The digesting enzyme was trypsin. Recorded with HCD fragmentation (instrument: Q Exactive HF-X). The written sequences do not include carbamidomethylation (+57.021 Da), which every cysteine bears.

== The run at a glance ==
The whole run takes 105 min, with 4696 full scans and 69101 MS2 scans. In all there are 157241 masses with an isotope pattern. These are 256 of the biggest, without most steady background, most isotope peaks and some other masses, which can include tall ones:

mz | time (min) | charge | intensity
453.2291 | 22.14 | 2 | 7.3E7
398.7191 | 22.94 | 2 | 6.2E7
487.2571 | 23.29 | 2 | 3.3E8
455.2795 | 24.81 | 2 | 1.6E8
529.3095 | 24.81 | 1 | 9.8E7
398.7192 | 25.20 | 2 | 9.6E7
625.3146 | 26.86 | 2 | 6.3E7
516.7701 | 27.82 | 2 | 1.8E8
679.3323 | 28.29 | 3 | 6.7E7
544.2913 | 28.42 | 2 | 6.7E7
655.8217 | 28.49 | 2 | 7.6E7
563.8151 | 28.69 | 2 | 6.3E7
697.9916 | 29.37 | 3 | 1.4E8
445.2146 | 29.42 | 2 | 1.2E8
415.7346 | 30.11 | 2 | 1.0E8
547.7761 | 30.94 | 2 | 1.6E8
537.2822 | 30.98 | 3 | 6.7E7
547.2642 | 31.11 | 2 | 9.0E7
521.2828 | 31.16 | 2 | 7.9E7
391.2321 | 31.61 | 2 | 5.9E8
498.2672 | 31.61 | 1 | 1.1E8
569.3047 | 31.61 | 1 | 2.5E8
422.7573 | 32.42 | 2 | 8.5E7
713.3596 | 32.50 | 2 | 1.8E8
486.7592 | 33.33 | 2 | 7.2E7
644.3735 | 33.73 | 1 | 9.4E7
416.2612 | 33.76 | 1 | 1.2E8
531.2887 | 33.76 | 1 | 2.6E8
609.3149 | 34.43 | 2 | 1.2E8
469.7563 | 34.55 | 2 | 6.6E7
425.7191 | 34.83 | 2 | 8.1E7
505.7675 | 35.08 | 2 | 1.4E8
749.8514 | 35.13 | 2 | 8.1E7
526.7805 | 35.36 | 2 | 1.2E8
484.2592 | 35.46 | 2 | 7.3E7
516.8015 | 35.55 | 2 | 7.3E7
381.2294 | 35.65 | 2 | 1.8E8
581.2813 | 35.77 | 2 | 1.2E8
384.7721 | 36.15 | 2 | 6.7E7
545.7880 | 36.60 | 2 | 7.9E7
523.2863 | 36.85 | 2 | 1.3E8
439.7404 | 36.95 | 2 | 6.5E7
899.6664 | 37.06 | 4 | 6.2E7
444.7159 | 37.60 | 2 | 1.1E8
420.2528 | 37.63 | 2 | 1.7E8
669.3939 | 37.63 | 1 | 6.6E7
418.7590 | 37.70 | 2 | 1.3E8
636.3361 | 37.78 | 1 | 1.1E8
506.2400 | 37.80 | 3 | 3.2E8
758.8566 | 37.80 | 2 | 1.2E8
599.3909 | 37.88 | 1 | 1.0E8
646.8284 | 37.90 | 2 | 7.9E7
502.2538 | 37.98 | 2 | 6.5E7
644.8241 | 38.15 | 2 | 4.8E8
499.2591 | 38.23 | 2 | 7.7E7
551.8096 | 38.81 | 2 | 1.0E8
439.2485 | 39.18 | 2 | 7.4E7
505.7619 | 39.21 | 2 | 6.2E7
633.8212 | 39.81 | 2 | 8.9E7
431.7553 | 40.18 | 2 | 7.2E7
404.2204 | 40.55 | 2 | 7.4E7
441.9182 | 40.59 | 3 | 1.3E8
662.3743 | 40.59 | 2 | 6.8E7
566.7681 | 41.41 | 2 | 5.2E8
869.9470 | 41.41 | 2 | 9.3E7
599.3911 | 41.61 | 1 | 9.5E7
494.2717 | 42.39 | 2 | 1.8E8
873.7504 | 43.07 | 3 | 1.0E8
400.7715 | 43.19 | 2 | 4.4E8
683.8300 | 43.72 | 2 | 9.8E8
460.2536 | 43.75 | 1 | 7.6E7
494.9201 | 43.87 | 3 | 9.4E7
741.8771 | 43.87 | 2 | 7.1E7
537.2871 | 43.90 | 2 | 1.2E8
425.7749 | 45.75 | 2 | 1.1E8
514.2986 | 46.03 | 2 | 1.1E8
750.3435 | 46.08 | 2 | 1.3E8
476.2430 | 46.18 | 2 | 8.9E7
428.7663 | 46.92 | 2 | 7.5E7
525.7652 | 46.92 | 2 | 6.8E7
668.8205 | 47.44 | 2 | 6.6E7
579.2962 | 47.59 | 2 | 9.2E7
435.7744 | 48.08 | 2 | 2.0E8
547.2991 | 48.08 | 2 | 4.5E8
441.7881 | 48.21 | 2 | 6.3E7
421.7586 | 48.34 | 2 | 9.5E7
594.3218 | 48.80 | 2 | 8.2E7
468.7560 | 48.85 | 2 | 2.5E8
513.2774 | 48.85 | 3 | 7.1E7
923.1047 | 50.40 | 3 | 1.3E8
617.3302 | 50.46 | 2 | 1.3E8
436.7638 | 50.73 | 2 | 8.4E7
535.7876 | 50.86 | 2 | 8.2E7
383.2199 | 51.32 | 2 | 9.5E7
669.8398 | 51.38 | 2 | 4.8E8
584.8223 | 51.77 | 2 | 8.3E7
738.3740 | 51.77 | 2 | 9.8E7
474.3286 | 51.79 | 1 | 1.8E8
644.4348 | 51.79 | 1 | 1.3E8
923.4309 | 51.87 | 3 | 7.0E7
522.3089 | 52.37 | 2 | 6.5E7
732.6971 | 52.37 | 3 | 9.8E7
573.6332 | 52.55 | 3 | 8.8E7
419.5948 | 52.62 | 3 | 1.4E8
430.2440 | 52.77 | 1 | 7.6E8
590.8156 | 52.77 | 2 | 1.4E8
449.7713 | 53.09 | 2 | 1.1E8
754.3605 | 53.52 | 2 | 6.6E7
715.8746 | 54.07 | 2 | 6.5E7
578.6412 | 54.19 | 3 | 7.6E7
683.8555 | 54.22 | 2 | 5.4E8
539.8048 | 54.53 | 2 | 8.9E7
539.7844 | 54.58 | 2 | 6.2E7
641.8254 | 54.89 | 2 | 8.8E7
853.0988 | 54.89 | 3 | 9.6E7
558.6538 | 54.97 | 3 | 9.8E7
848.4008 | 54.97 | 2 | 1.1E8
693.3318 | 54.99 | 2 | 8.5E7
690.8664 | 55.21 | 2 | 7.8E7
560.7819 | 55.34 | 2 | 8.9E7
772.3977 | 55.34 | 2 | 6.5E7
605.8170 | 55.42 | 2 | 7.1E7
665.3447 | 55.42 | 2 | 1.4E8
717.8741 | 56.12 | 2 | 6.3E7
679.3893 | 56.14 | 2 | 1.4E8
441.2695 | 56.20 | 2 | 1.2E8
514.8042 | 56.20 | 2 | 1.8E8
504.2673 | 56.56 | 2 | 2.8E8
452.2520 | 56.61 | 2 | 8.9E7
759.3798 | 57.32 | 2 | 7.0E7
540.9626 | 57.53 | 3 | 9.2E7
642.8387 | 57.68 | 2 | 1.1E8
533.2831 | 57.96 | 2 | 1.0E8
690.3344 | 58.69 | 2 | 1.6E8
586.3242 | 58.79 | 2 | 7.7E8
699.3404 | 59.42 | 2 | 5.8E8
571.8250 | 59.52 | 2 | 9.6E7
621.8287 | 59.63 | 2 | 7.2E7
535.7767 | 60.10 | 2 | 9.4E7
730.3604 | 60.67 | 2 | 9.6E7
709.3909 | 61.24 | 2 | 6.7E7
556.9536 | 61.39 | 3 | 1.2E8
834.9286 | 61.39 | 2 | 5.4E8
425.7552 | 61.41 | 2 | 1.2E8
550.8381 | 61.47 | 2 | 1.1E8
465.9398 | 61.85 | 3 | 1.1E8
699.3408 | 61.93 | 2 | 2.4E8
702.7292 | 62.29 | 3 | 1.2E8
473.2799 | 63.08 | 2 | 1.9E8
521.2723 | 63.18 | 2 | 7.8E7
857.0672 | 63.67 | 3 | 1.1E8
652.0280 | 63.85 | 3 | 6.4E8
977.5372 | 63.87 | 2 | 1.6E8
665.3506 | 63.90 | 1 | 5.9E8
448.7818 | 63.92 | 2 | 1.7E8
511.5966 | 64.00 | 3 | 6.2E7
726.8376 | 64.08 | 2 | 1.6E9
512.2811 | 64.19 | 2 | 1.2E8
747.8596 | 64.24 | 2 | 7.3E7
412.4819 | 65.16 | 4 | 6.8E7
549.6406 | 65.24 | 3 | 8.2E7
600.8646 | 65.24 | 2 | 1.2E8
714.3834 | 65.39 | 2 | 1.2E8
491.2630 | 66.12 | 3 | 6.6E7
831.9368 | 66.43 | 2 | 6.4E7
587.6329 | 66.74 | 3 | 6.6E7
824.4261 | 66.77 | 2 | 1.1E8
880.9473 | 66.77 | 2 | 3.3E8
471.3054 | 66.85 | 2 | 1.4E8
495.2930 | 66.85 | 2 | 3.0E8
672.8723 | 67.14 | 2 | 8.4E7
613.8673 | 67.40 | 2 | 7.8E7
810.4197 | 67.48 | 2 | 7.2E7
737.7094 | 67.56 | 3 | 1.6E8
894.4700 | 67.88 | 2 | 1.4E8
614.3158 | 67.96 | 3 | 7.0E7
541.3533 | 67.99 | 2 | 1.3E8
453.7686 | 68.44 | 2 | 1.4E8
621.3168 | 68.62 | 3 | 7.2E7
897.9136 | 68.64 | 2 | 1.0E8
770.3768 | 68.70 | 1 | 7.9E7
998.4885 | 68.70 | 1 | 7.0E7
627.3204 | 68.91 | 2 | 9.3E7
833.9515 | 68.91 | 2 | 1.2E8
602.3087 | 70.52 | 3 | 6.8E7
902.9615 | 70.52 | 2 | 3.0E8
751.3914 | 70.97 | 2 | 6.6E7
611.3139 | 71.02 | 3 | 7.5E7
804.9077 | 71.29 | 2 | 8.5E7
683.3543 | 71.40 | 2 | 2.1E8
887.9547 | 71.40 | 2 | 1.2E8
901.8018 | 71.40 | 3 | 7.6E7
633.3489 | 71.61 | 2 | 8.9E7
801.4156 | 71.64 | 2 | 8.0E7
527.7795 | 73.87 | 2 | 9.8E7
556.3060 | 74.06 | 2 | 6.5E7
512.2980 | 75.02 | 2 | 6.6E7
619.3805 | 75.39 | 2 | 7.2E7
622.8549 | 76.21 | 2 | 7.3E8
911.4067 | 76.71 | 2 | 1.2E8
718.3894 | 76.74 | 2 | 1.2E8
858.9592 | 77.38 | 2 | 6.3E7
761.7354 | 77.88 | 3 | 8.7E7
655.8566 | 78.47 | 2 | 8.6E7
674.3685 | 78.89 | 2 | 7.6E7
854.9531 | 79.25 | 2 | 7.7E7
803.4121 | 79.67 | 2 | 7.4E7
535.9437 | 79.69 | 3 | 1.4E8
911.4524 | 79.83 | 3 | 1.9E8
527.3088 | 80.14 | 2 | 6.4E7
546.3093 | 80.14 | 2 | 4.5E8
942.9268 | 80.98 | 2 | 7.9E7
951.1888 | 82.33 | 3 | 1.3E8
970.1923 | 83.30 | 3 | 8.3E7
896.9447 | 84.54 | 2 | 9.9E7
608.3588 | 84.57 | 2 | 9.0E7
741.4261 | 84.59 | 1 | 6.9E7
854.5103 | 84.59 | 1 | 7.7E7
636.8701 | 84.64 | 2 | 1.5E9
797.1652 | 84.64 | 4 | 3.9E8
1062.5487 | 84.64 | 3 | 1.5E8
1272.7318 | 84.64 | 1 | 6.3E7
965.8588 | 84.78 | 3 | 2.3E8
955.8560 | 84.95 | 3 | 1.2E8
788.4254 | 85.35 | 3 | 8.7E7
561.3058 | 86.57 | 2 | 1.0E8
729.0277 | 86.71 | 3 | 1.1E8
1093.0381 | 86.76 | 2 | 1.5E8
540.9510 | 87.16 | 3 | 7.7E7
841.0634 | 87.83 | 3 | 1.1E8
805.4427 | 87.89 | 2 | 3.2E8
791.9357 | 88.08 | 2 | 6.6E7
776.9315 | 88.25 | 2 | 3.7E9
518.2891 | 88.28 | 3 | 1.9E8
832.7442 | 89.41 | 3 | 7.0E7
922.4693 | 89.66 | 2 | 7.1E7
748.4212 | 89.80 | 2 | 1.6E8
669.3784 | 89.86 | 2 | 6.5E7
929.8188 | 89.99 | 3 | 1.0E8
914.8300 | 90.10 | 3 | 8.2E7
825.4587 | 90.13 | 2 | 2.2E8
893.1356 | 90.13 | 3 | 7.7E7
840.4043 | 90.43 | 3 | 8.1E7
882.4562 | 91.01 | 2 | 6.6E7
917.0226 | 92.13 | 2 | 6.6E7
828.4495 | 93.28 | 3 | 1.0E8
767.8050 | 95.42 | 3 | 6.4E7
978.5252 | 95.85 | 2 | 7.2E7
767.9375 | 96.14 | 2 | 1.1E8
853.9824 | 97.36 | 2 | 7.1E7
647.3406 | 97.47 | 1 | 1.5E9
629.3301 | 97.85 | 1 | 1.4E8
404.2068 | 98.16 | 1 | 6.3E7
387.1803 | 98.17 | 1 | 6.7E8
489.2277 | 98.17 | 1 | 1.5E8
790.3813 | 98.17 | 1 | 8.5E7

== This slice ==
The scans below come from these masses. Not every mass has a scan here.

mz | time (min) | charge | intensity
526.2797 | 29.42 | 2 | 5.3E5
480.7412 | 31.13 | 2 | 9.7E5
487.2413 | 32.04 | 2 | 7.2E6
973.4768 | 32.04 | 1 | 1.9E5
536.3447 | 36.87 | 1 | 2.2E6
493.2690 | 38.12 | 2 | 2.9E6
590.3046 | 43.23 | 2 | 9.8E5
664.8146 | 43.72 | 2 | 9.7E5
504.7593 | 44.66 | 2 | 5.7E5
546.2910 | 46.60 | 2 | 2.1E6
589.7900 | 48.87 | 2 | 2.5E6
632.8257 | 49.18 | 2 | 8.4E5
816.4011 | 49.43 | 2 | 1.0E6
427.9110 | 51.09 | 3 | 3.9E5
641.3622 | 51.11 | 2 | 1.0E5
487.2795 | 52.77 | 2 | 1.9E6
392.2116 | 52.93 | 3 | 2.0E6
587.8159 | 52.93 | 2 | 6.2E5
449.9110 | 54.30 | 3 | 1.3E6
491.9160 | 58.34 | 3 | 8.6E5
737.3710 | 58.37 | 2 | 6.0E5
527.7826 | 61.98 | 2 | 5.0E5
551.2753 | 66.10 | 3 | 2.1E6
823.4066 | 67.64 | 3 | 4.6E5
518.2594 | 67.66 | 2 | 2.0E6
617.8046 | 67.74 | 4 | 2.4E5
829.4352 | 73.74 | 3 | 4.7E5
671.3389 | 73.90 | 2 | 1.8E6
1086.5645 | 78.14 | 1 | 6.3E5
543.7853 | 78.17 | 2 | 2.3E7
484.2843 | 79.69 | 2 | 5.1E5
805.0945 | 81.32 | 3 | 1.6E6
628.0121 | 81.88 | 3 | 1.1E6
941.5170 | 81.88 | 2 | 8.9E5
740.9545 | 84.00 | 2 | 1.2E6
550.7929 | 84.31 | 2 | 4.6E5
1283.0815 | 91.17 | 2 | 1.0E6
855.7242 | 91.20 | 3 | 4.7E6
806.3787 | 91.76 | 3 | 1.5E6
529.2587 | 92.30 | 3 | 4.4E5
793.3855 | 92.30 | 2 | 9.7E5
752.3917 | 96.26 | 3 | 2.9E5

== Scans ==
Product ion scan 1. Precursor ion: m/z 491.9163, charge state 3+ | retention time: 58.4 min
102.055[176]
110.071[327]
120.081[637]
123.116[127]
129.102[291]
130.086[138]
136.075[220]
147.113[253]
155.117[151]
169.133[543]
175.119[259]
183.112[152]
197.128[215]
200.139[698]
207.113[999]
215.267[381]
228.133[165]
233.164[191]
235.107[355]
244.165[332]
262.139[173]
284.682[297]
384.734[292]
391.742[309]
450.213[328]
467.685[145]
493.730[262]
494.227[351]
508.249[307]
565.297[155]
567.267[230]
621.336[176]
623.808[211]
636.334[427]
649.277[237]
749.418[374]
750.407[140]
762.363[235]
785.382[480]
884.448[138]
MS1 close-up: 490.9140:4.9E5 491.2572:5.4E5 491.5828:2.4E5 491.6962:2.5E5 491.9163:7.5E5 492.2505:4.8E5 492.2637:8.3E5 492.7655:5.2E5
Fragment matches:
ion	m/z
a(2)	200.139
immonium F	120.081
y(7)^2	450.213
immonium H	110.071
y(8)^2	493.730
y(1)	175.119
y(5)	649.277
y(6)	762.363
y(9)^2	567.267
y(10)^2	623.808
immonium E	102.055
b(2)	228.133
ID: NILFSHLDETER
P(correct): 0.99

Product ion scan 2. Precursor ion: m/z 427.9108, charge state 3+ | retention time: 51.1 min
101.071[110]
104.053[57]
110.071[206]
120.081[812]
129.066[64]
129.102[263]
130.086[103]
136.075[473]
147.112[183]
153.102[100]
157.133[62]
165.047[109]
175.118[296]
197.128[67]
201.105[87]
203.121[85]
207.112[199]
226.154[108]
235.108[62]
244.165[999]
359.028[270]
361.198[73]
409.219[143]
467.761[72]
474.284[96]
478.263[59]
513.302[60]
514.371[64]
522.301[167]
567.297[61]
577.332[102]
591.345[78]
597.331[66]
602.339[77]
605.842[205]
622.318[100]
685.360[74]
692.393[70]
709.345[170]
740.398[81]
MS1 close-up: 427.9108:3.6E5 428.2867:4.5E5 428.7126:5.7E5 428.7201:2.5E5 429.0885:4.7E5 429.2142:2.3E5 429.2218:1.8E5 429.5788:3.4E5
Fragment matches:
ion	m/z
y(1)	175.118
y(10)^2	605.842
b(4)^2	207.112
a(2)	101.071
y(9)^2	577.332
y(3)	474.284
y(4)	602.339
y(2)	361.198
y(10)-17^2	597.331
b(2)	129.066
b(6)	567.297
y(8)^2	513.302
ID: AGQRPGIQIWR
P(correct): 0.99

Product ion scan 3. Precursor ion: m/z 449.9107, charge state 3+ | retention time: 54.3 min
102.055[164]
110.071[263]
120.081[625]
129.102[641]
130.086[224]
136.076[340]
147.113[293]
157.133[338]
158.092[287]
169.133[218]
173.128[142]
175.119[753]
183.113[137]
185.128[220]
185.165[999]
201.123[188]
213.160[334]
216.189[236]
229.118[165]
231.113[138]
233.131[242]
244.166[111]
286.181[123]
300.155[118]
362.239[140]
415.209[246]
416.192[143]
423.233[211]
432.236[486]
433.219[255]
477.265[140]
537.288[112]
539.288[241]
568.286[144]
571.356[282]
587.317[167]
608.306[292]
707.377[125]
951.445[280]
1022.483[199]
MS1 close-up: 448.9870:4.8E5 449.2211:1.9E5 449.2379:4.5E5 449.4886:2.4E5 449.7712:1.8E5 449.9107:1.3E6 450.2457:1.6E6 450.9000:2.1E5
Fragment matches: no assignments
ID: none found

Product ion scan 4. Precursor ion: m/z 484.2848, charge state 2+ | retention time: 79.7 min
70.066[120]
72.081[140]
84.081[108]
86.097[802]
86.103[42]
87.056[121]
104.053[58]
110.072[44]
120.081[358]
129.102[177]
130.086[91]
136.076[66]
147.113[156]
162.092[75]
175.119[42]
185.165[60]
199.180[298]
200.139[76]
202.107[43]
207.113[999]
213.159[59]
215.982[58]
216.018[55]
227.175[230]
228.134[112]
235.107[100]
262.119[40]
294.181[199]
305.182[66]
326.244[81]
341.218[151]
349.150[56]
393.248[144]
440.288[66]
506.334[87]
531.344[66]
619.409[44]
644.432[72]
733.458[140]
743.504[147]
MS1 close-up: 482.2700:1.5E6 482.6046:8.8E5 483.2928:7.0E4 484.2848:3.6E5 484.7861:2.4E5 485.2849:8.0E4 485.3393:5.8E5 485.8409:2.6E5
Fragment matches:
ion	m/z
a(2)	207.113
immonium L/I	86.097
immonium F	120.081
int(II-28)	199.180
int(II)	227.175
y(2)	294.181
y(1)-18	129.102
y(1)	147.113
int(NII)	341.218
y(3)	393.248
immonium V	72.081
y(6)	733.458
immonium N	87.056
int(NI)	228.134
immonium K-17	84.081
b(2)	235.107
y(1)-17	130.086
y(4)	506.334
int(IIV)	326.244
int(NI-28)	200.139
int(NIIV)	440.288
int(IV-28)	185.165
int(IV)	213.159
b(3)	349.150
int(FN)	262.119
ID: SFNIIVFK
P(correct): 0.99

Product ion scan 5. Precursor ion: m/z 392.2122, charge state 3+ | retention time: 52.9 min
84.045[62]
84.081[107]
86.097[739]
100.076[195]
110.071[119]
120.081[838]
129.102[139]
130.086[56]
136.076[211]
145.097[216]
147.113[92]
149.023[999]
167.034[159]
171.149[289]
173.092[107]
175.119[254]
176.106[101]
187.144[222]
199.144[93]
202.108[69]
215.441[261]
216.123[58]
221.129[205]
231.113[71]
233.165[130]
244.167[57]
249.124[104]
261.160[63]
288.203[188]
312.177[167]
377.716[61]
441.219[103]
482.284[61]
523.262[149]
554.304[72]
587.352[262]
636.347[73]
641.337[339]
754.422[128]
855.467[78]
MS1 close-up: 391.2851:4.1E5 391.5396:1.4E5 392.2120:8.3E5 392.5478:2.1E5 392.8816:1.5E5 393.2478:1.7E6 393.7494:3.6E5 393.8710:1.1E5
Fragment matches:
ion	m/z
immonium F	120.081
immonium L/I	86.097
y(5)	641.337
y(1)	175.119
a(2)	145.097
int(TF-28)	221.129
y(2)	312.177
y(6)	754.422
immonium H	110.071
b(2)	173.092
int(TF)	249.124
y(3)	441.219
y(7)	855.467
y(4)	554.304
int(TF-18)	231.113
immonium E-18	84.045
y(6)^2	377.716
ID: ATFTISIEHR
P(correct): 0.99

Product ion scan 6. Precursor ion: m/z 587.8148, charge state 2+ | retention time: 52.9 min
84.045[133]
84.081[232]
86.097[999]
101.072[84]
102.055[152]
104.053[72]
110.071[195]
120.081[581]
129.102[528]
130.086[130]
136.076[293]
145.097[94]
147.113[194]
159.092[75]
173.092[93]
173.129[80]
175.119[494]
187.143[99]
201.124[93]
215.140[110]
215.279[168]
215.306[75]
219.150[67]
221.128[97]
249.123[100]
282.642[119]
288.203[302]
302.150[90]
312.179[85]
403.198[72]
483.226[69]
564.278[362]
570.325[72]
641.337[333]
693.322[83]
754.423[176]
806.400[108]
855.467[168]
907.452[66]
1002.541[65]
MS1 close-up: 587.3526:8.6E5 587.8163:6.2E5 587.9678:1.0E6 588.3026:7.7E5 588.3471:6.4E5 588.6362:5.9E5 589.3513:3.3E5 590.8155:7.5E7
The same neutral mass as scan 5, in a different charge state and at about the same time. The peaks in common include scan 5's b(2), y(1), y(2), y(5), y(6) and y(7).
Fragment matches:
ion	m/z
immonium L/I	86.097
immonium F	120.081
y(1)	175.119
y(5)	641.337
immonium H	110.071
y(6)	754.423
y(7)	855.467
immonium E	102.055
immonium E-18	84.045
int(TI)	215.140
int(TF)	249.123
int(TI-28)	187.143
int(TF-28)	221.128
a(2)	145.097
int(IS)	201.124
b(2)	173.092
b(3)-18	302.150
y(2)	312.179
int(IS-28)	173.129
b(4)-18	403.198
y(8)	1002.541
ID: ATFTISIEHR
P(correct): 0.99

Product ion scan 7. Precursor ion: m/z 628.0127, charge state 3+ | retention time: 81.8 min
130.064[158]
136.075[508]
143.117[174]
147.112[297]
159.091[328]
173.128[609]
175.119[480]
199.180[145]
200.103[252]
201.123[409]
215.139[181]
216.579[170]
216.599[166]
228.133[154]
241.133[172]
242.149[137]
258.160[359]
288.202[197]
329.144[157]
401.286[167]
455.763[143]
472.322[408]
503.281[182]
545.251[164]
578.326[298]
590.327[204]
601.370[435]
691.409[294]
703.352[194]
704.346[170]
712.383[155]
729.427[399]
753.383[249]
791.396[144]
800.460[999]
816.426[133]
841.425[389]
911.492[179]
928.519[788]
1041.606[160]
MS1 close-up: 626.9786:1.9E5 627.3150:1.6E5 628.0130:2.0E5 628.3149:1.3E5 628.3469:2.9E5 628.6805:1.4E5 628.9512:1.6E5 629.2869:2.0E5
Fragment matches:
ion	m/z
y(7)	800.460
y(8)	928.519
y(1)	175.119
y(5)	601.370
y(4)	472.322
y(6)	729.427
b(8)	841.425
a(2)	258.160
immonium W	159.091
int(AQ)	200.103
y(2)	288.202
y(8)-17	911.492
y(3)	401.286
y(9)	1041.606
int(AQE)	329.144
b(7)	712.383
int(GGI)	228.133
y(8)-18^2	455.763
int(IQ)	242.149
ID: WVGGIAQEIQAQEAIIR
P(correct): 0.99

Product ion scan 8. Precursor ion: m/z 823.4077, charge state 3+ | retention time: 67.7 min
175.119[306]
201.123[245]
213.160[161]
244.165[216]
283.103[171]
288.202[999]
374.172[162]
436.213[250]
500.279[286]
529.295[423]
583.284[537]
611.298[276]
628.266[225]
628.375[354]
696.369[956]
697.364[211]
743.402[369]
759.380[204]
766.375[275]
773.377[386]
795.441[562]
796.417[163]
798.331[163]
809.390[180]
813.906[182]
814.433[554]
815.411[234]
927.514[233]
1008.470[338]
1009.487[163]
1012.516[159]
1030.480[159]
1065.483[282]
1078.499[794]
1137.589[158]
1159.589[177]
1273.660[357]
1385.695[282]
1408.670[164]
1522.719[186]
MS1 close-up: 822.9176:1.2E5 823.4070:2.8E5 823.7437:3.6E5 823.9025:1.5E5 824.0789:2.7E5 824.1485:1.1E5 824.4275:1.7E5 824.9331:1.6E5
Fragment matches:
ion	m/z
y(2)	288.202
y(18)^2	1078.499
y(7)	814.433
y(6)	743.402
y(5)	628.375
y(1)	175.119
y(4)	500.279
y(8)	927.514
y(13)	1522.719
y(7)-18	796.417
int(PFE)	374.172
b(9)-17	1030.480
ID: ALKPFEEMTSDEYLADKPDLR
P(correct): 0.90

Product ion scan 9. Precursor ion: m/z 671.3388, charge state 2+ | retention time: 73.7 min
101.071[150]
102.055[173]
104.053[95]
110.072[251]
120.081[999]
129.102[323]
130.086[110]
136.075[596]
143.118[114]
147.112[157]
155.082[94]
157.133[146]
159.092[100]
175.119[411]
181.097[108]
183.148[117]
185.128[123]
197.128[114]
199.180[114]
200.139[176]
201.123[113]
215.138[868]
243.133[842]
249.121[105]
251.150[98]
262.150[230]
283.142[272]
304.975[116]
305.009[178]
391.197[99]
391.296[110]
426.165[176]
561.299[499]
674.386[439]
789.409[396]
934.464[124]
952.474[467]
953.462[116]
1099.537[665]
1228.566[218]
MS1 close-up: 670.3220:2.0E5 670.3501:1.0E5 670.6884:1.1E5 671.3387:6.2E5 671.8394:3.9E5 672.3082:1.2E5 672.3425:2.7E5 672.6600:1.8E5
Fragment matches:
ion	m/z
immonium F	120.081
a(2)	215.138
b(2)	243.133
y(9)	1099.537
immonium Y	136.075
y(5)	561.299
y(8)	952.474
y(6)	674.386
y(1)	175.119
y(7)	789.409
y(2)	262.150
y(10)	1228.566
int(FYD)	426.165
immonium E	102.055
y(8)-18	934.464
y(3)	391.197
ID: IEFYDLGIESR
P(correct): 0.99

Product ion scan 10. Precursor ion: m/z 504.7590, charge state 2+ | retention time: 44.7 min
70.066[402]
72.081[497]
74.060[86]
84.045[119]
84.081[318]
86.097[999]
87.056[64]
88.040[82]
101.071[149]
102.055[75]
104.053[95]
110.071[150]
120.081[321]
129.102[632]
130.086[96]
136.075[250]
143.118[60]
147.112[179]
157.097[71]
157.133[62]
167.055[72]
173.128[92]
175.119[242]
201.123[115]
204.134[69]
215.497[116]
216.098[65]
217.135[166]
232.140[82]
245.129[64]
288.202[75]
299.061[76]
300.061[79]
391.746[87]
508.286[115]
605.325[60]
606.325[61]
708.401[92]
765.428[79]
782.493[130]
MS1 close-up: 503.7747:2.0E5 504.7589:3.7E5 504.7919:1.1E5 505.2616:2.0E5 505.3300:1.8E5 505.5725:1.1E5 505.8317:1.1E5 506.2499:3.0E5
Fragment matches:
ion	m/z
immonium L/I	86.097
immonium Y	136.075
y(1)	175.119
immonium E-18	84.045
y(6)	765.428
y(2)	288.202
immonium E	102.055
a(2)	216.098
a(1)	87.056
ID: NESLNYLR
P(correct): 0.40

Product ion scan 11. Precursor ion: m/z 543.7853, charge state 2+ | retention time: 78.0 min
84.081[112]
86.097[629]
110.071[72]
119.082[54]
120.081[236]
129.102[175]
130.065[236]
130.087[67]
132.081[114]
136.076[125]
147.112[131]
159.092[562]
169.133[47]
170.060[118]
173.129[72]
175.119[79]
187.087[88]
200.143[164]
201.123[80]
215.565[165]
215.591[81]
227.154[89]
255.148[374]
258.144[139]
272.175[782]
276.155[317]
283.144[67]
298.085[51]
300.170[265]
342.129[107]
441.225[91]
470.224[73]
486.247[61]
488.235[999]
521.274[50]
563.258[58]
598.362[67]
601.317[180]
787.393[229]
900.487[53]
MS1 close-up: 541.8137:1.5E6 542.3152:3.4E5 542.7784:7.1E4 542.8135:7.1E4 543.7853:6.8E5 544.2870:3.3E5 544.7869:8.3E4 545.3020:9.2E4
Fragment matches:
ion	m/z
y(4)	488.235
a(2)	272.175
immonium L/I	86.097
immonium W	159.092
y(2)	276.155
b(2)	300.170
y(6)	787.393
y(5)	601.317
y(1)-18	129.102
y(2)-18	258.144
y(1)	147.112
immonium K-17	84.081
int(PDE)	342.129
y(4)-18	470.224
y(1)-17	130.087
b(3)	486.247
y(7)	900.487
ID: WLWIPDEK
P(correct): 0.99

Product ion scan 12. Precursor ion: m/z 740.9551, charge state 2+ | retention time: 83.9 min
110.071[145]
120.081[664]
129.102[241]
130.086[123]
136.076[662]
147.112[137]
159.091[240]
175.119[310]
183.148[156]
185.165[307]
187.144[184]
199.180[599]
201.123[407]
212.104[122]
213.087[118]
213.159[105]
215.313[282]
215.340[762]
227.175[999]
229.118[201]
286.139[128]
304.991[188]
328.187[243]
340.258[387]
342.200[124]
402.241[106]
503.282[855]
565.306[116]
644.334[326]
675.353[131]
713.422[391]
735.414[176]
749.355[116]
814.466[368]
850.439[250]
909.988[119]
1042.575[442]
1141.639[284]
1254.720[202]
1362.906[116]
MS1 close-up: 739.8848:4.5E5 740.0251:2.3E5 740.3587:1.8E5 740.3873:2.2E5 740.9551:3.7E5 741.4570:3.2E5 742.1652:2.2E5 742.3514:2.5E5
Fragment matches:
ion	m/z
b(2)	227.175
y(5)	503.282
a(2)	199.180
y(10)	1042.575
int(DI-28)	201.123
y(7)	713.422
b(3)	340.258
y(8)	814.466
int(LV-28)	185.165
y(11)	1141.639
int(LVD)	328.187
y(1)-18	129.102
y(12)	1254.720
int(DI)	229.118
y(1)	147.112
y(1)-17	130.086
int(LV)	213.159
ID: LILVDITPIPASTK
P(correct): 0.98

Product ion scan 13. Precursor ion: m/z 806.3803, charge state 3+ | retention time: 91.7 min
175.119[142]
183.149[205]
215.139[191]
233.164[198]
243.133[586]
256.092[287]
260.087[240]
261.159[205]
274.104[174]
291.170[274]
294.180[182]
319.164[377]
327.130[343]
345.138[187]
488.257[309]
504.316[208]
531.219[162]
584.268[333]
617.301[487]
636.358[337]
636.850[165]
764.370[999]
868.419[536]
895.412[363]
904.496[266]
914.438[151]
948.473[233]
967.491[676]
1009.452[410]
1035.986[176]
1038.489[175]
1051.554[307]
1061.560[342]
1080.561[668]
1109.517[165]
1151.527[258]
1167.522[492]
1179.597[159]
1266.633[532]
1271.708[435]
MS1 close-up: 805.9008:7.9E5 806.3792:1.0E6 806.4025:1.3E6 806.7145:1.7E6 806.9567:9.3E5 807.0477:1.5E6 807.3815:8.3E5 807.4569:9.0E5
Fragment matches:
ion	m/z
y(6)	764.370
b(12)	1167.522
y(5)	617.301
y(8)	1009.452
y(7)	895.412
b(12)^2	584.268
y(4)	488.257
y(10)	1151.527
b(3)	260.087
int(GDAT)	345.138
b(11)	1038.489
y(1)	175.119
ID: SGDATGLDHALEVAANMFENQAR
P(correct): 0.90

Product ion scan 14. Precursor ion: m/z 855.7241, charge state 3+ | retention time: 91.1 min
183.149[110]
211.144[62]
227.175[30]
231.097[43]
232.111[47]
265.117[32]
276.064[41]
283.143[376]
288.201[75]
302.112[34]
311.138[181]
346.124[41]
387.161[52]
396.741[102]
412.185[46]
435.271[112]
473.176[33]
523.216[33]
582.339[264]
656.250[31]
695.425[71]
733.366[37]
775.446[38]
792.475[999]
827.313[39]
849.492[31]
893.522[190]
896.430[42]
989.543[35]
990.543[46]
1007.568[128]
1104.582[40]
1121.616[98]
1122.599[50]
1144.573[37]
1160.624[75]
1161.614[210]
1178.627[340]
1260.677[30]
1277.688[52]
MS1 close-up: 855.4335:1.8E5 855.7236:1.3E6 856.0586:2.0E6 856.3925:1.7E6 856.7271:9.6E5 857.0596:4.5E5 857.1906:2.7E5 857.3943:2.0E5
Fragment matches:
ion	m/z
y(6)	792.475
a(2)	283.143
y(10)	1178.627
y(4)	582.339
y(10)-17	1161.614
y(7)	893.522
b(2)	311.138
y(8)	1007.568
y(3)	435.271
int(PI-28)	183.149
y(6)^2	396.741
y(9)	1121.616
y(2)	288.201
y(10)-18	1160.624
y(5)	695.425
int(PI)	211.144
y(11)	1277.688
int(GNNT)	387.161
y(8)-17	990.543
b(3)	412.185
int(TE)	231.097
int(DC)	276.064
int(TED)	346.124
y(9)-17	1104.582
b(7)	827.313
y(6)-17	775.446
y(8)-18	989.543
int(WD)	302.112
int(DGNW)	473.176
b(4)-18	523.216
int(YT)	265.117
b(5)	656.250
y(11)-17	1260.677
ID: FYTEDGNWDCVGNNTPIFFIR
P(correct): 0.99

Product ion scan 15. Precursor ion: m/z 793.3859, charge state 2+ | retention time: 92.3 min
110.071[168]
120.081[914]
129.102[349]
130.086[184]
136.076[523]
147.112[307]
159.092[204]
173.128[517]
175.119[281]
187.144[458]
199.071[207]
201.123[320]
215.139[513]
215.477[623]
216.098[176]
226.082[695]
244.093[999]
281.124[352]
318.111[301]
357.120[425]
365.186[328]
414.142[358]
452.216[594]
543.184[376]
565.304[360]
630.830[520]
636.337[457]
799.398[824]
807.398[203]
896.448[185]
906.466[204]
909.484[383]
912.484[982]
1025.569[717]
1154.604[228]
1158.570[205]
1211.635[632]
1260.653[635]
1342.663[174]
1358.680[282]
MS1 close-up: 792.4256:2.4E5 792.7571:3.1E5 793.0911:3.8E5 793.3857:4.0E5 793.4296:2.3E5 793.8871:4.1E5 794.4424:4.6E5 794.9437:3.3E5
Fragment matches:
ion	m/z
b(2)	244.093
y(8)	912.484
y(7)	799.398
y(9)	1025.569
b(2)-18	226.082
y(11)	1211.635
y(4)	452.216
immonium Y	136.076
int(LS-28)	173.128
y(6)	636.337
b(3)-18	357.120
b(5)-18	543.184
y(5)	565.304
b(4)-18	414.142
y(1)-18	129.102
y(3)	365.186
int(LS)	201.123
y(1)	147.112
int(MGE)	318.111
y(10)	1154.604
y(1)-17	130.086
a(2)	216.098
y(12)	1342.663
ID: ENMGEILYALSSMK
P(correct): 0.99

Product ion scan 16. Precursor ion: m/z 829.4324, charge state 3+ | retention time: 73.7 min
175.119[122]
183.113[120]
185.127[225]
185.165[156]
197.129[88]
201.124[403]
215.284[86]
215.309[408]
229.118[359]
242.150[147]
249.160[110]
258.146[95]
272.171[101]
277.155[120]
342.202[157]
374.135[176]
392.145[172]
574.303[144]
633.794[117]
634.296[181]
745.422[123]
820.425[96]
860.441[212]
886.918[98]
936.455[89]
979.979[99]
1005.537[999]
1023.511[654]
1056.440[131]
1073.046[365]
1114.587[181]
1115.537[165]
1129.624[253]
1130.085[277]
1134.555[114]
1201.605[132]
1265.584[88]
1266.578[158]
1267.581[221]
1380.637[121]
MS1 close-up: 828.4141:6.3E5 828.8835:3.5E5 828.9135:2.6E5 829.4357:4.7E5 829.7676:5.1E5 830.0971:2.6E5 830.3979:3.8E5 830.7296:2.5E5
Fragment matches:
ion	m/z
y(17)^2	1023.511
a(2)	201.124
y(18)^2	1073.046
b(2)	229.118
b(3)	342.202
y(2)-17	258.146
ID: EVIVSTEESVRD(me)FEHVEVLQK
P(correct): 0.10
Other possibilities: EVIVSTE(me)ESVRDFEHVEVLQK 0.05; EVIVSTEE(me)SVRDFEHVEVLQK 0.05; EVIVSTEESVRDFE(me)HVEVLQK 0.05

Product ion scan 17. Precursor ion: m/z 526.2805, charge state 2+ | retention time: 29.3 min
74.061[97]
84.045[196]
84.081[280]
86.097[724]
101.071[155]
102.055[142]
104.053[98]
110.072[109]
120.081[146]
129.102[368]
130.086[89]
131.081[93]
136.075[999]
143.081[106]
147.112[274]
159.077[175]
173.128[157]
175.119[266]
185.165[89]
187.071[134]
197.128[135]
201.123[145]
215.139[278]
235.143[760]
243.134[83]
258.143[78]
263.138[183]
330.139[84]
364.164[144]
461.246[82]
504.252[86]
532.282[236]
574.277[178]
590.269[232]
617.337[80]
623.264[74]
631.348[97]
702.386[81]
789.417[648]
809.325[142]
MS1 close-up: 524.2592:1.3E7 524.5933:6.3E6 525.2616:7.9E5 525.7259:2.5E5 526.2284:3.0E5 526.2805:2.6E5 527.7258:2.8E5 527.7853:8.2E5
Fragment matches:
ion	m/z
immonium Y	136.075
a(2)	235.143
y(8)	789.417
y(1)	175.119
y(5)	532.282
immonium Q-17	84.045
b(2)	263.138
immonium Q	101.071
immonium T	74.061
y(6)	631.348
y(4)	461.246
y(7)	702.386
int(VSA)	258.143
ID: YVSAVATQGR
P(correct): 0.95

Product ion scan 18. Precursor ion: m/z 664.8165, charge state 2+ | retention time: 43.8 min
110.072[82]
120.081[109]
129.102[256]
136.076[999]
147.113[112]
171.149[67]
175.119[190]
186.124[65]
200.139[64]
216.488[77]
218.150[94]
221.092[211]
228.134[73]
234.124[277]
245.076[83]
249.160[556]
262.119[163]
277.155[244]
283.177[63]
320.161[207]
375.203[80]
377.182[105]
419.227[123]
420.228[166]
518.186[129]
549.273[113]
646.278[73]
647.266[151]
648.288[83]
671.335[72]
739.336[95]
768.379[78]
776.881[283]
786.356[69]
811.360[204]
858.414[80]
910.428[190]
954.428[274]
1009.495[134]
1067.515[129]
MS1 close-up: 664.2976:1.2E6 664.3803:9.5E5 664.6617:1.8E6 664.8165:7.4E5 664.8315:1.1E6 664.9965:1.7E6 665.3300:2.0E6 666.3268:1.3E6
Fragment matches:
ion	m/z
immonium Y	136.076
a(2)	234.124
y(8)	954.428
y(1)	175.119
b(2)	262.119
y(9)	1067.515
immonium F	120.081
y(6)	739.336
b(3)	375.203
ID: NFISQGTYENR
P(correct): 0.90

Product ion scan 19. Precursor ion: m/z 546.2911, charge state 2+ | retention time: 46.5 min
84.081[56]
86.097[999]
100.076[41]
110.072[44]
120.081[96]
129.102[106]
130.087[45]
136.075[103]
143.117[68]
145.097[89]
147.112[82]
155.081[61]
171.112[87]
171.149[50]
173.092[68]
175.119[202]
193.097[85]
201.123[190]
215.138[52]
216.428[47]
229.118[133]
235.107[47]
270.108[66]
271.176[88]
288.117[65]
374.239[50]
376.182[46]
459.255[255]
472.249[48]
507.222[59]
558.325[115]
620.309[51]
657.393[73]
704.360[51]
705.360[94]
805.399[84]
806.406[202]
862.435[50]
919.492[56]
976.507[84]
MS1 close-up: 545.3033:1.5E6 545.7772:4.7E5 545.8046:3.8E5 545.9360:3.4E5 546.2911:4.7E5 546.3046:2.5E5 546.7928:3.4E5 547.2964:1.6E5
Fragment matches:
ion	m/z
y(5)	459.255
y(6)	558.325
y(1)-18	129.102
immonium F	120.081
a(2)	145.097
y(1)	147.112
y(7)	657.393
b(2)	173.092
b(3)-18	270.108
b(3)	288.117
b(2)-18	155.081
y(9)	919.492
immonium K-17	84.081
y(1)-17	130.087
ID: ATDFVVPASGK
P(correct): 0.99

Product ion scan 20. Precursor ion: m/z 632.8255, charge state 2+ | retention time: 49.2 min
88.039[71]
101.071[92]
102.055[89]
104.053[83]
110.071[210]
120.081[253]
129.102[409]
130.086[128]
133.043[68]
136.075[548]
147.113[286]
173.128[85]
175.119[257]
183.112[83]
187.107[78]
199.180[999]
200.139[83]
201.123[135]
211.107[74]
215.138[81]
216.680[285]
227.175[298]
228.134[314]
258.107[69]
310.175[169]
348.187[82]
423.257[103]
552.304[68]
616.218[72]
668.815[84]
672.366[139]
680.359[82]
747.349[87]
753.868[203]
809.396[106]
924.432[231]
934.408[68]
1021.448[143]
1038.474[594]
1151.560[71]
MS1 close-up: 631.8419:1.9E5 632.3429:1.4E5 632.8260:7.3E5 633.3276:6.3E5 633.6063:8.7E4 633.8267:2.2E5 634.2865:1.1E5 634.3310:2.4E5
Fragment matches:
ion	m/z
a(2)	199.180
y(8)	1038.474
immonium Y	136.075
y(1)-18	129.102
int(LN)	228.134
b(2)	227.175
y(1)	147.113
y(7)	924.432
y(2)	310.175
y(8)-17	1021.448
y(1)-17	130.086
y(6)	809.396
y(3)	423.257
immonium Q	101.071
immonium E	102.055
int(LN-28)	200.139
y(5)	680.359
immonium D	88.039
y(9)	1151.560
int(EQ)	258.107
y(4)	552.304
ID: LLNDEQELYK
P(correct): 0.99

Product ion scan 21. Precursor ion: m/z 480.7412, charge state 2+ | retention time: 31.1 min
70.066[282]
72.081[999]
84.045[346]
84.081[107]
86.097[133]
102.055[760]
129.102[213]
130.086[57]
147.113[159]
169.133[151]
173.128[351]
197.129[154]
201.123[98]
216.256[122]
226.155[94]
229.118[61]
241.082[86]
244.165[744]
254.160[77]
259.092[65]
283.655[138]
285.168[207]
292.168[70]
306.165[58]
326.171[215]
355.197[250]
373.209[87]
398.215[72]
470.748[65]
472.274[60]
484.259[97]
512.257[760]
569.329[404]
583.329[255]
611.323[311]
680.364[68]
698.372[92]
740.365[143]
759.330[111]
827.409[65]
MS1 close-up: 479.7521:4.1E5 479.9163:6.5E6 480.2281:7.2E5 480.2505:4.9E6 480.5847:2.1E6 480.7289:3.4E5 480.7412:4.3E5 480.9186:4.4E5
Fragment matches:
ion	m/z
immonium E	102.055
immonium E-18	84.045
immonium L/I	86.097
ID: ASAAEALDGR
P(correct): 0.60
Other possibilities: EAEEKEPK at M+1 0.15
Probable second peptide in the scan: RPGSNVEEPVEPK (3+, m/z 479.92): y(1) 147.113, y(2) 244.165, b(2) 254.160, y(3) 373.209, b(4) 398.215, y(4) 472.274, b(5) 512.257, y(5) 569.329, b(6) 611.323, y(6) 698.372, b(7) 740.365, y(7) 827.409

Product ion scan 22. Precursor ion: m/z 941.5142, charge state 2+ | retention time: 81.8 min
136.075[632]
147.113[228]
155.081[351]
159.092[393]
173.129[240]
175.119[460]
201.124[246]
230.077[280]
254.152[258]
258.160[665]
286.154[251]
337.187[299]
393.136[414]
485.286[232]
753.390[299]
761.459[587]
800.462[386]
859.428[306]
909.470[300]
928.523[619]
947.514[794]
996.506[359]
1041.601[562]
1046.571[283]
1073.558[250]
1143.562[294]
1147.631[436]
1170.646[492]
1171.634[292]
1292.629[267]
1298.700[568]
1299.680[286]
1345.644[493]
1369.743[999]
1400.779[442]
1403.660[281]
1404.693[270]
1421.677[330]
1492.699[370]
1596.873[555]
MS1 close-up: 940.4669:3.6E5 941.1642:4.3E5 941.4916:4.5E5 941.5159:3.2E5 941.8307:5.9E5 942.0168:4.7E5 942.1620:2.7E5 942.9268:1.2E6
The same neutral mass as scan 7, at another charge and at about the same time. Recurring here: that scan's y(1), y(7), y(8) and y(9).
Fragment matches:
ion	m/z
y(12)	1369.743
a(2)	258.160
y(8)	928.523
y(11)	1298.700
y(9)	1041.601
y(15)	1596.873
y(10)	1170.646
y(1)	175.119
immonium W	159.092
y(7)	800.462
b(2)	286.154
ID: WVGGIAQEIQAQEAIIR
P(correct): 0.99

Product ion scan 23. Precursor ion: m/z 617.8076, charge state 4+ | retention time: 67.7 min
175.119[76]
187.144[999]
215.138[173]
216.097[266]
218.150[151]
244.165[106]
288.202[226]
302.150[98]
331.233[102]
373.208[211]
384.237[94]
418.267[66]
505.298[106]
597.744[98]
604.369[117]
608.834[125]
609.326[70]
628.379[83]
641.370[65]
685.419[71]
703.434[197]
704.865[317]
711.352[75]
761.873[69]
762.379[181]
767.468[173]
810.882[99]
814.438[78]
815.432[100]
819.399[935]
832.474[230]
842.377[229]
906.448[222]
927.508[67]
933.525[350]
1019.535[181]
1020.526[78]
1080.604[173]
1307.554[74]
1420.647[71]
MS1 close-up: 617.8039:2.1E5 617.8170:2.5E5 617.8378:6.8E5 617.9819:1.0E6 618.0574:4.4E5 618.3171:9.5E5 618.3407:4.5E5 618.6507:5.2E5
Same neutral mass as scan 8, at another charge and at about the same time. Shared peaks include scan 8's y(1), y(2), y(5) and y(7).
Fragment matches:
ion	m/z
y(2)	288.202
b(7)	815.432
y(5)	628.379
y(7)	814.438
y(1)	175.119
y(12)^2	711.352
y(13)^2	761.873
ID: ALKPFEEMTSDEYLADKPDLR
P(correct): 0.90

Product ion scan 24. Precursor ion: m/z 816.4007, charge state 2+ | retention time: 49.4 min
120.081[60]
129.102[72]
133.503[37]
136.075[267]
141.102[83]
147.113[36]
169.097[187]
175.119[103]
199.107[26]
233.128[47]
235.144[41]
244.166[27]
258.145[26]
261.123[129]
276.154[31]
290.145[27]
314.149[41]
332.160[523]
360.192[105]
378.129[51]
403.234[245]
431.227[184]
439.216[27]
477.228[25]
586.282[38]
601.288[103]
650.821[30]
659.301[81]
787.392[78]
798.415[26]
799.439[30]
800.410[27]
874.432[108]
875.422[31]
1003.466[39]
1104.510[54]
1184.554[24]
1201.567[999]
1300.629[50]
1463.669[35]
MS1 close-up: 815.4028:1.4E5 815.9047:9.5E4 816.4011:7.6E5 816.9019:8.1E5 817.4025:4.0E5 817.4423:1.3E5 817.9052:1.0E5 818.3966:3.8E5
Fragment matches:
ion	m/z
y(11)	1201.567
b(3)	332.160
immonium Y	136.075
a(4)	403.234
b(2)	169.097
b(4)	431.227
int(PY)	261.123
y(8)	874.432
int(PYV)	360.192
y(11)^2	601.288
y(1)	175.119
a(2)	141.102
y(7)	787.392
y(10)	1104.510
y(12)	1300.629
int(PY-28)	233.128
b(3)-18	314.149
y(9)	1003.466
y(12)^2	650.821
y(2)	290.145
int(PT)	199.107
ID: APYVPTESPATVEDR
P(correct): 0.99

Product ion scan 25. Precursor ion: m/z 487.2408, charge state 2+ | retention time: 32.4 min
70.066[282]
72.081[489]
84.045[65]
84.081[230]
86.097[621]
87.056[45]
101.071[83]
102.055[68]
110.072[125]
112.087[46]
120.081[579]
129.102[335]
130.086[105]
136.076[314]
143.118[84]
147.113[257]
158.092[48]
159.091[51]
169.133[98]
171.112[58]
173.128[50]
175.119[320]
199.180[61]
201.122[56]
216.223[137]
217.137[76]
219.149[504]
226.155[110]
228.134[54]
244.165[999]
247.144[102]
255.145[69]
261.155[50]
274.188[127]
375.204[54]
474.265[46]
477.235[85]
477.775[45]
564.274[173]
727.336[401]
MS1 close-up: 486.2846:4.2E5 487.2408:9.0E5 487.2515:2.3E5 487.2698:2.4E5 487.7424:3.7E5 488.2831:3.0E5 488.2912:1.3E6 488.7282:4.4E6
Fragment matches:
ion	m/z
immonium F	120.081
a(2)	219.149
immonium V	72.081
y(7)	727.336
y(1)	175.119
immonium Y	136.076
y(6)	564.274
b(2)	247.144
y(1)-17	158.092
immonium R-17	112.087
ID: FVYSGSASR
P(correct): 0.99

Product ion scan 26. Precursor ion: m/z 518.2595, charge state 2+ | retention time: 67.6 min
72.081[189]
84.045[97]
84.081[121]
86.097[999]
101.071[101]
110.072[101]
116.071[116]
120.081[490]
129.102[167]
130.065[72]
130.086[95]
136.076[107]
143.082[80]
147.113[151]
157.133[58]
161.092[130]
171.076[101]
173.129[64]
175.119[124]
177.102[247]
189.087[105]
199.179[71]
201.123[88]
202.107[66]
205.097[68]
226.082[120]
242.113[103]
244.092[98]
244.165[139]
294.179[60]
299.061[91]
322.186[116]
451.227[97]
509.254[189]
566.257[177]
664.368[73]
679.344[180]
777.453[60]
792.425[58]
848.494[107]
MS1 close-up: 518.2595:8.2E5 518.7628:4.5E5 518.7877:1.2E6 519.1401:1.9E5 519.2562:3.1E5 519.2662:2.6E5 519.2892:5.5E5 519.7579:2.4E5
Fragment matches:
ion	m/z
immonium L/I	86.097
immonium F	120.081
precursor-18^2	509.254
y(5)	679.344
y(4)	566.257
y(1)	175.119
b(2)-18	226.082
y(2)	322.186
a(1)	101.071
b(2)	244.092
immonium E-18	84.045
y(3)	451.227
y(6)	792.425
ID: QDILDEFR
P(correct): 0.99

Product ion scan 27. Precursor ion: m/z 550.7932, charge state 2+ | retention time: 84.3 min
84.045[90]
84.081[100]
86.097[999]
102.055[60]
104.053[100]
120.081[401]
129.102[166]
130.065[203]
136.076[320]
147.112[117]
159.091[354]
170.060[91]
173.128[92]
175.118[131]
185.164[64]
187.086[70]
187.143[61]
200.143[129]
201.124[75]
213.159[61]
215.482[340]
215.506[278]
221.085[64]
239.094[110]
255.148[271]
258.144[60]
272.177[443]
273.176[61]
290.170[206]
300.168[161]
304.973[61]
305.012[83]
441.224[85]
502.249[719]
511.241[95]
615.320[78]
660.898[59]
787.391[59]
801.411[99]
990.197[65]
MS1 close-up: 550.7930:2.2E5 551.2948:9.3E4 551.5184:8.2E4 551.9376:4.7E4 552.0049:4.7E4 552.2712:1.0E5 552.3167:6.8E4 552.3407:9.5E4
Against scan 11, this peptide measures about 14.02 Da heavier. Shared peaks include scan 11's b(2) and y(1). Shifted by that mass: scan 11's y(2) to 290.170, y(4) to 502.249, y(6) to 801.411.
Fragment matches:
ion	m/z
immonium L/I	86.097
y(4)	502.249
a(2)	272.177
immonium W	159.091
y(2)	290.170
y(1)-18	129.102
b(2)	300.168
y(1)	147.112
immonium K-17	84.081
y(6)	801.411
ID: WLWIPDE(me)K
P(correct): 0.65
Other possibilities: WLWIPD(me)EK 0.25

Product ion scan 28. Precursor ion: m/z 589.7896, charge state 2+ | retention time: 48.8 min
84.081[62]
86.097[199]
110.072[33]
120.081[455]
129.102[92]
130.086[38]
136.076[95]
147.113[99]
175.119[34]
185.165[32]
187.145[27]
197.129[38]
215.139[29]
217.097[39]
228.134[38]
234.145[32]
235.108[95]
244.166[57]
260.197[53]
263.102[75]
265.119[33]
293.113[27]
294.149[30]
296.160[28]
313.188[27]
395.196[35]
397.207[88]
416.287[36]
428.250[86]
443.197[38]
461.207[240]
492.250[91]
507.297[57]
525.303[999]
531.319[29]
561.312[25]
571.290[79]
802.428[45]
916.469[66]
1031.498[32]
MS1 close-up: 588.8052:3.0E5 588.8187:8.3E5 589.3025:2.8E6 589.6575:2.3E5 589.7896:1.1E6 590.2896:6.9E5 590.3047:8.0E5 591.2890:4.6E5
Fragment matches:
ion	m/z
immonium F	120.081
immonium L/I	86.097
y(1)	147.113
a(2)	235.108
y(1)-18	129.102
b(2)	263.102
y(9)	916.469
immonium K-17	84.081
y(2)	260.197
y(8)	802.428
y(1)-17	130.086
y(4)	416.287
y(10)	1031.498
y(5)	531.319
ID: FDNGDVDGVIK
P(correct): 0.99

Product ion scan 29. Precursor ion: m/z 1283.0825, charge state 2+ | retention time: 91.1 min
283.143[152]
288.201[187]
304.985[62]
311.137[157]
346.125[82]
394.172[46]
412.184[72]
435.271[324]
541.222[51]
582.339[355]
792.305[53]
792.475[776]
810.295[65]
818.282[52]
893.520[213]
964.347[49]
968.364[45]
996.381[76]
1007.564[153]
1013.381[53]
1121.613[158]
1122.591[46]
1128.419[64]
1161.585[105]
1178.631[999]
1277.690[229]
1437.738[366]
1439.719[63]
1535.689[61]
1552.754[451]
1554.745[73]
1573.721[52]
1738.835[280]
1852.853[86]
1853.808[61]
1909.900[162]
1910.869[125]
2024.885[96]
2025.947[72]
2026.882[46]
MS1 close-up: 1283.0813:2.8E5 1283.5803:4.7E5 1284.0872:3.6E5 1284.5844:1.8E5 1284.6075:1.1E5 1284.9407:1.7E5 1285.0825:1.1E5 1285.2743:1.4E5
The same neutral mass as scan 14, in a different charge state and at about the same time. Recurring here: scan 14's y(3), y(4), y(6), y(7), y(8), y(9), y(10) and y(11).
Fragment matches:
ion	m/z
y(10)	1178.631
y(6)	792.475
y(13)	1552.754
y(12)	1437.738
y(4)	582.339
y(3)	435.271
y(14)	1738.835
y(11)	1277.690
y(7)	893.520
y(2)	288.201
y(16)	1909.900
y(9)	1121.613
b(2)	311.137
y(8)	1007.564
a(2)	283.143
y(10)-17	1161.585
y(15)	1852.853
int(TED)	346.125
b(8)-17	996.381
b(3)	412.184
b(7)-17	810.295
b(9)	1128.419
b(8)	1013.381
b(4)	541.222
b(3)-18	394.172
ID: FYTEDGNWDCVGNNTPIFFIR
P(correct): 0.99

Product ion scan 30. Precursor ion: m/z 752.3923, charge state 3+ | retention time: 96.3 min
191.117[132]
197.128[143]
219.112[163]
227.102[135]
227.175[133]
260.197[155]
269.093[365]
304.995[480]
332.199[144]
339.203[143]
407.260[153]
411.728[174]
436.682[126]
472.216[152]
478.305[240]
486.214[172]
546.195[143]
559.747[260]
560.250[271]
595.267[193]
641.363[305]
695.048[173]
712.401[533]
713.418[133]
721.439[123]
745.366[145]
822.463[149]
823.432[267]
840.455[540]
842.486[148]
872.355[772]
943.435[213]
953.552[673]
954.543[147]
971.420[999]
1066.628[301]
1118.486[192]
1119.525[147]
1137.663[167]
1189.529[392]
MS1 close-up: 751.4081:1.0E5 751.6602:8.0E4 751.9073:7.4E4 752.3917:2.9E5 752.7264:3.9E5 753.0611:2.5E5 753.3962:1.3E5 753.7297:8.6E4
Fragment matches:
ion	m/z
b(10)	971.420
b(9)	872.355
y(8)	953.552
y(7)	840.455
y(6)	712.401
b(12)	1189.529
y(5)	641.363
y(9)	1066.628
b(11)^2 M+1	560.250
y(7)-17	823.432
b(11)^2	559.747
y(4)	478.305
b(12)^2	595.267
b(11)	1118.486
b(10)^2	486.214
y(10)	1137.663
int(FA)	219.112
y(2)	260.197
y(3)	407.260
int(LL)	227.175
int(FA-28)	191.117
b(9)^2	436.682
ID: TSEHMASAGVFALLQAYAFLK
P(correct): 0.99

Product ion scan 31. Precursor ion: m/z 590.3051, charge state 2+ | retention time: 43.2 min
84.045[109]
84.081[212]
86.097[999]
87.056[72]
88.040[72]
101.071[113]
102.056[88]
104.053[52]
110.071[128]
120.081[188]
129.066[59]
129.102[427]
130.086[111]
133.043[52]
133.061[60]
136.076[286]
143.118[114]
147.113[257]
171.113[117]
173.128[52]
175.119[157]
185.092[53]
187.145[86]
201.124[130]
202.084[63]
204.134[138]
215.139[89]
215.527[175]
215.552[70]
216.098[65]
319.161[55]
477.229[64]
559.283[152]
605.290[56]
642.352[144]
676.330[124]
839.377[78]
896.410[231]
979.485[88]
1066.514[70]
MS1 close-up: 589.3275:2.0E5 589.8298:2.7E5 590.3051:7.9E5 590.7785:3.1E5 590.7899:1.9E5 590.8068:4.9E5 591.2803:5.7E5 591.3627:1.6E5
Fragment matches:
ion	m/z
immonium L/I	86.097
y(1)-18	129.102
immonium Y	136.076
y(1)	147.113
y(9)	896.410
immonium K-17	84.081
y(2)	204.134
y(7)	676.330
b(2)	171.113
a(2)	143.118
immonium Q	101.071
y(1)-17	130.086
immonium Q-17	84.045
immonium D	88.040
y(11)	1066.514
int(QS)	216.098
y(5)	477.229
y(6)	605.290
y(3)	319.161
ID: LGIGYAQSADGK
P(correct): 0.99

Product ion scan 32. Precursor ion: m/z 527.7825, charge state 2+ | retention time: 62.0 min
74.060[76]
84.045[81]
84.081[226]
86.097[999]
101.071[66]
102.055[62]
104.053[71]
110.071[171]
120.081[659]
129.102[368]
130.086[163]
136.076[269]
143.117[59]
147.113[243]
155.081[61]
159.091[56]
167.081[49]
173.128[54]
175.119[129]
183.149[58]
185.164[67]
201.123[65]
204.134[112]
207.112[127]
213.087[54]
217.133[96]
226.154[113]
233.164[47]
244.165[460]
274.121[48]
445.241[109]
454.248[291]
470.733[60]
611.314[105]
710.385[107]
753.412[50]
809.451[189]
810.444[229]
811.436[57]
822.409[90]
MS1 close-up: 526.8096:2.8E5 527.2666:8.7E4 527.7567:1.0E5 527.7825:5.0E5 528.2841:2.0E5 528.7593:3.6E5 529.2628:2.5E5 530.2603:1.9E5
Fragment matches:
ion	m/z
immonium L/I	86.097
immonium F	120.081
y(1)-18	129.102
y(9)^2	454.248
y(1)	147.113
immonium K-17	84.081
y(1)-17	130.086
y(2)	204.134
y(9)-18^2	445.241
a(2)	217.133
immonium T	74.060
int(PG)	155.081
y(7)	753.412
ID: FPGTTSFLGK
P(correct): 0.99

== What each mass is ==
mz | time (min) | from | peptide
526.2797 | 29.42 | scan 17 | YVSAVATQGR
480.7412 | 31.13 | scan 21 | ASAAEALDGR (uncertain)
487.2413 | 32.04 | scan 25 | FVYSGSASR
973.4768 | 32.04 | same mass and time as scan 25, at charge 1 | FVYSGSASR
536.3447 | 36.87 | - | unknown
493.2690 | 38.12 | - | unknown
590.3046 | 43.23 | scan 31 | LGIGYAQSADGK
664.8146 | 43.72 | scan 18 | NFISQGTYENR
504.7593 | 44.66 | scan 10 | NESLNYLR (only a guess)
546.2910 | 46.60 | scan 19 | ATDFVVPASGK
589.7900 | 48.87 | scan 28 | FDNGDVDGVIK
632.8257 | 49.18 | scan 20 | LLNDEQELYK
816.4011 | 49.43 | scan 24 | APYVPTESPATVEDR
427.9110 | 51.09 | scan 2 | AGQRPGIQIWR
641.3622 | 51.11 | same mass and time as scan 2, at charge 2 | AGQRPGIQIWR
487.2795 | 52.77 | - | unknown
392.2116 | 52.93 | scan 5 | ATFTISIEHR
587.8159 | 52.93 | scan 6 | ATFTISIEHR
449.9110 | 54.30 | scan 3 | unknown
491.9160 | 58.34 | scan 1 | NILFSHLDETER
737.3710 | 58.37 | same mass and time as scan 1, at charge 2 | NILFSHLDETER
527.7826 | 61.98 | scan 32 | FPGTTSFLGK
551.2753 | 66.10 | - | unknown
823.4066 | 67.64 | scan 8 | ALKPFEEMTSDEYLADKPDLR
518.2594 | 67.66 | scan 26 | QDILDEFR
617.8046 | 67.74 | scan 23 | ALKPFEEMTSDEYLADKPDLR
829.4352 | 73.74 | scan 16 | EVIVSTEESVRD(me)FEHVEVLQK (only a guess)
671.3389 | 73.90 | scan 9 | IEFYDLGIESR
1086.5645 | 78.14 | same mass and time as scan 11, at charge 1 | WLWIPDEK
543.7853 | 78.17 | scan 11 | WLWIPDEK
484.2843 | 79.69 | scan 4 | SFNIIVFK
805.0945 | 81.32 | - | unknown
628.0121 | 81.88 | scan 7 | WVGGIAQEIQAQEAIIR
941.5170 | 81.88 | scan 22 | WVGGIAQEIQAQEAIIR
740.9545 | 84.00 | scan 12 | LILVDITPIPASTK
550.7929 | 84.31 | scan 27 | WLWIPDE(me)K (site uncertain)
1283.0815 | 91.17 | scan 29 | FYTEDGNWDCVGNNTPIFFIR
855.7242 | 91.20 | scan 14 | FYTEDGNWDCVGNNTPIFFIR
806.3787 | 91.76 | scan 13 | SGDATGLDHALEVAANMFENQAR
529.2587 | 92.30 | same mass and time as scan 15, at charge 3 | ENMGEILYALSSMK
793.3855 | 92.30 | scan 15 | ENMGEILYALSSMK
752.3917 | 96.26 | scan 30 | TSEHMASAGVFALLQAYAFLK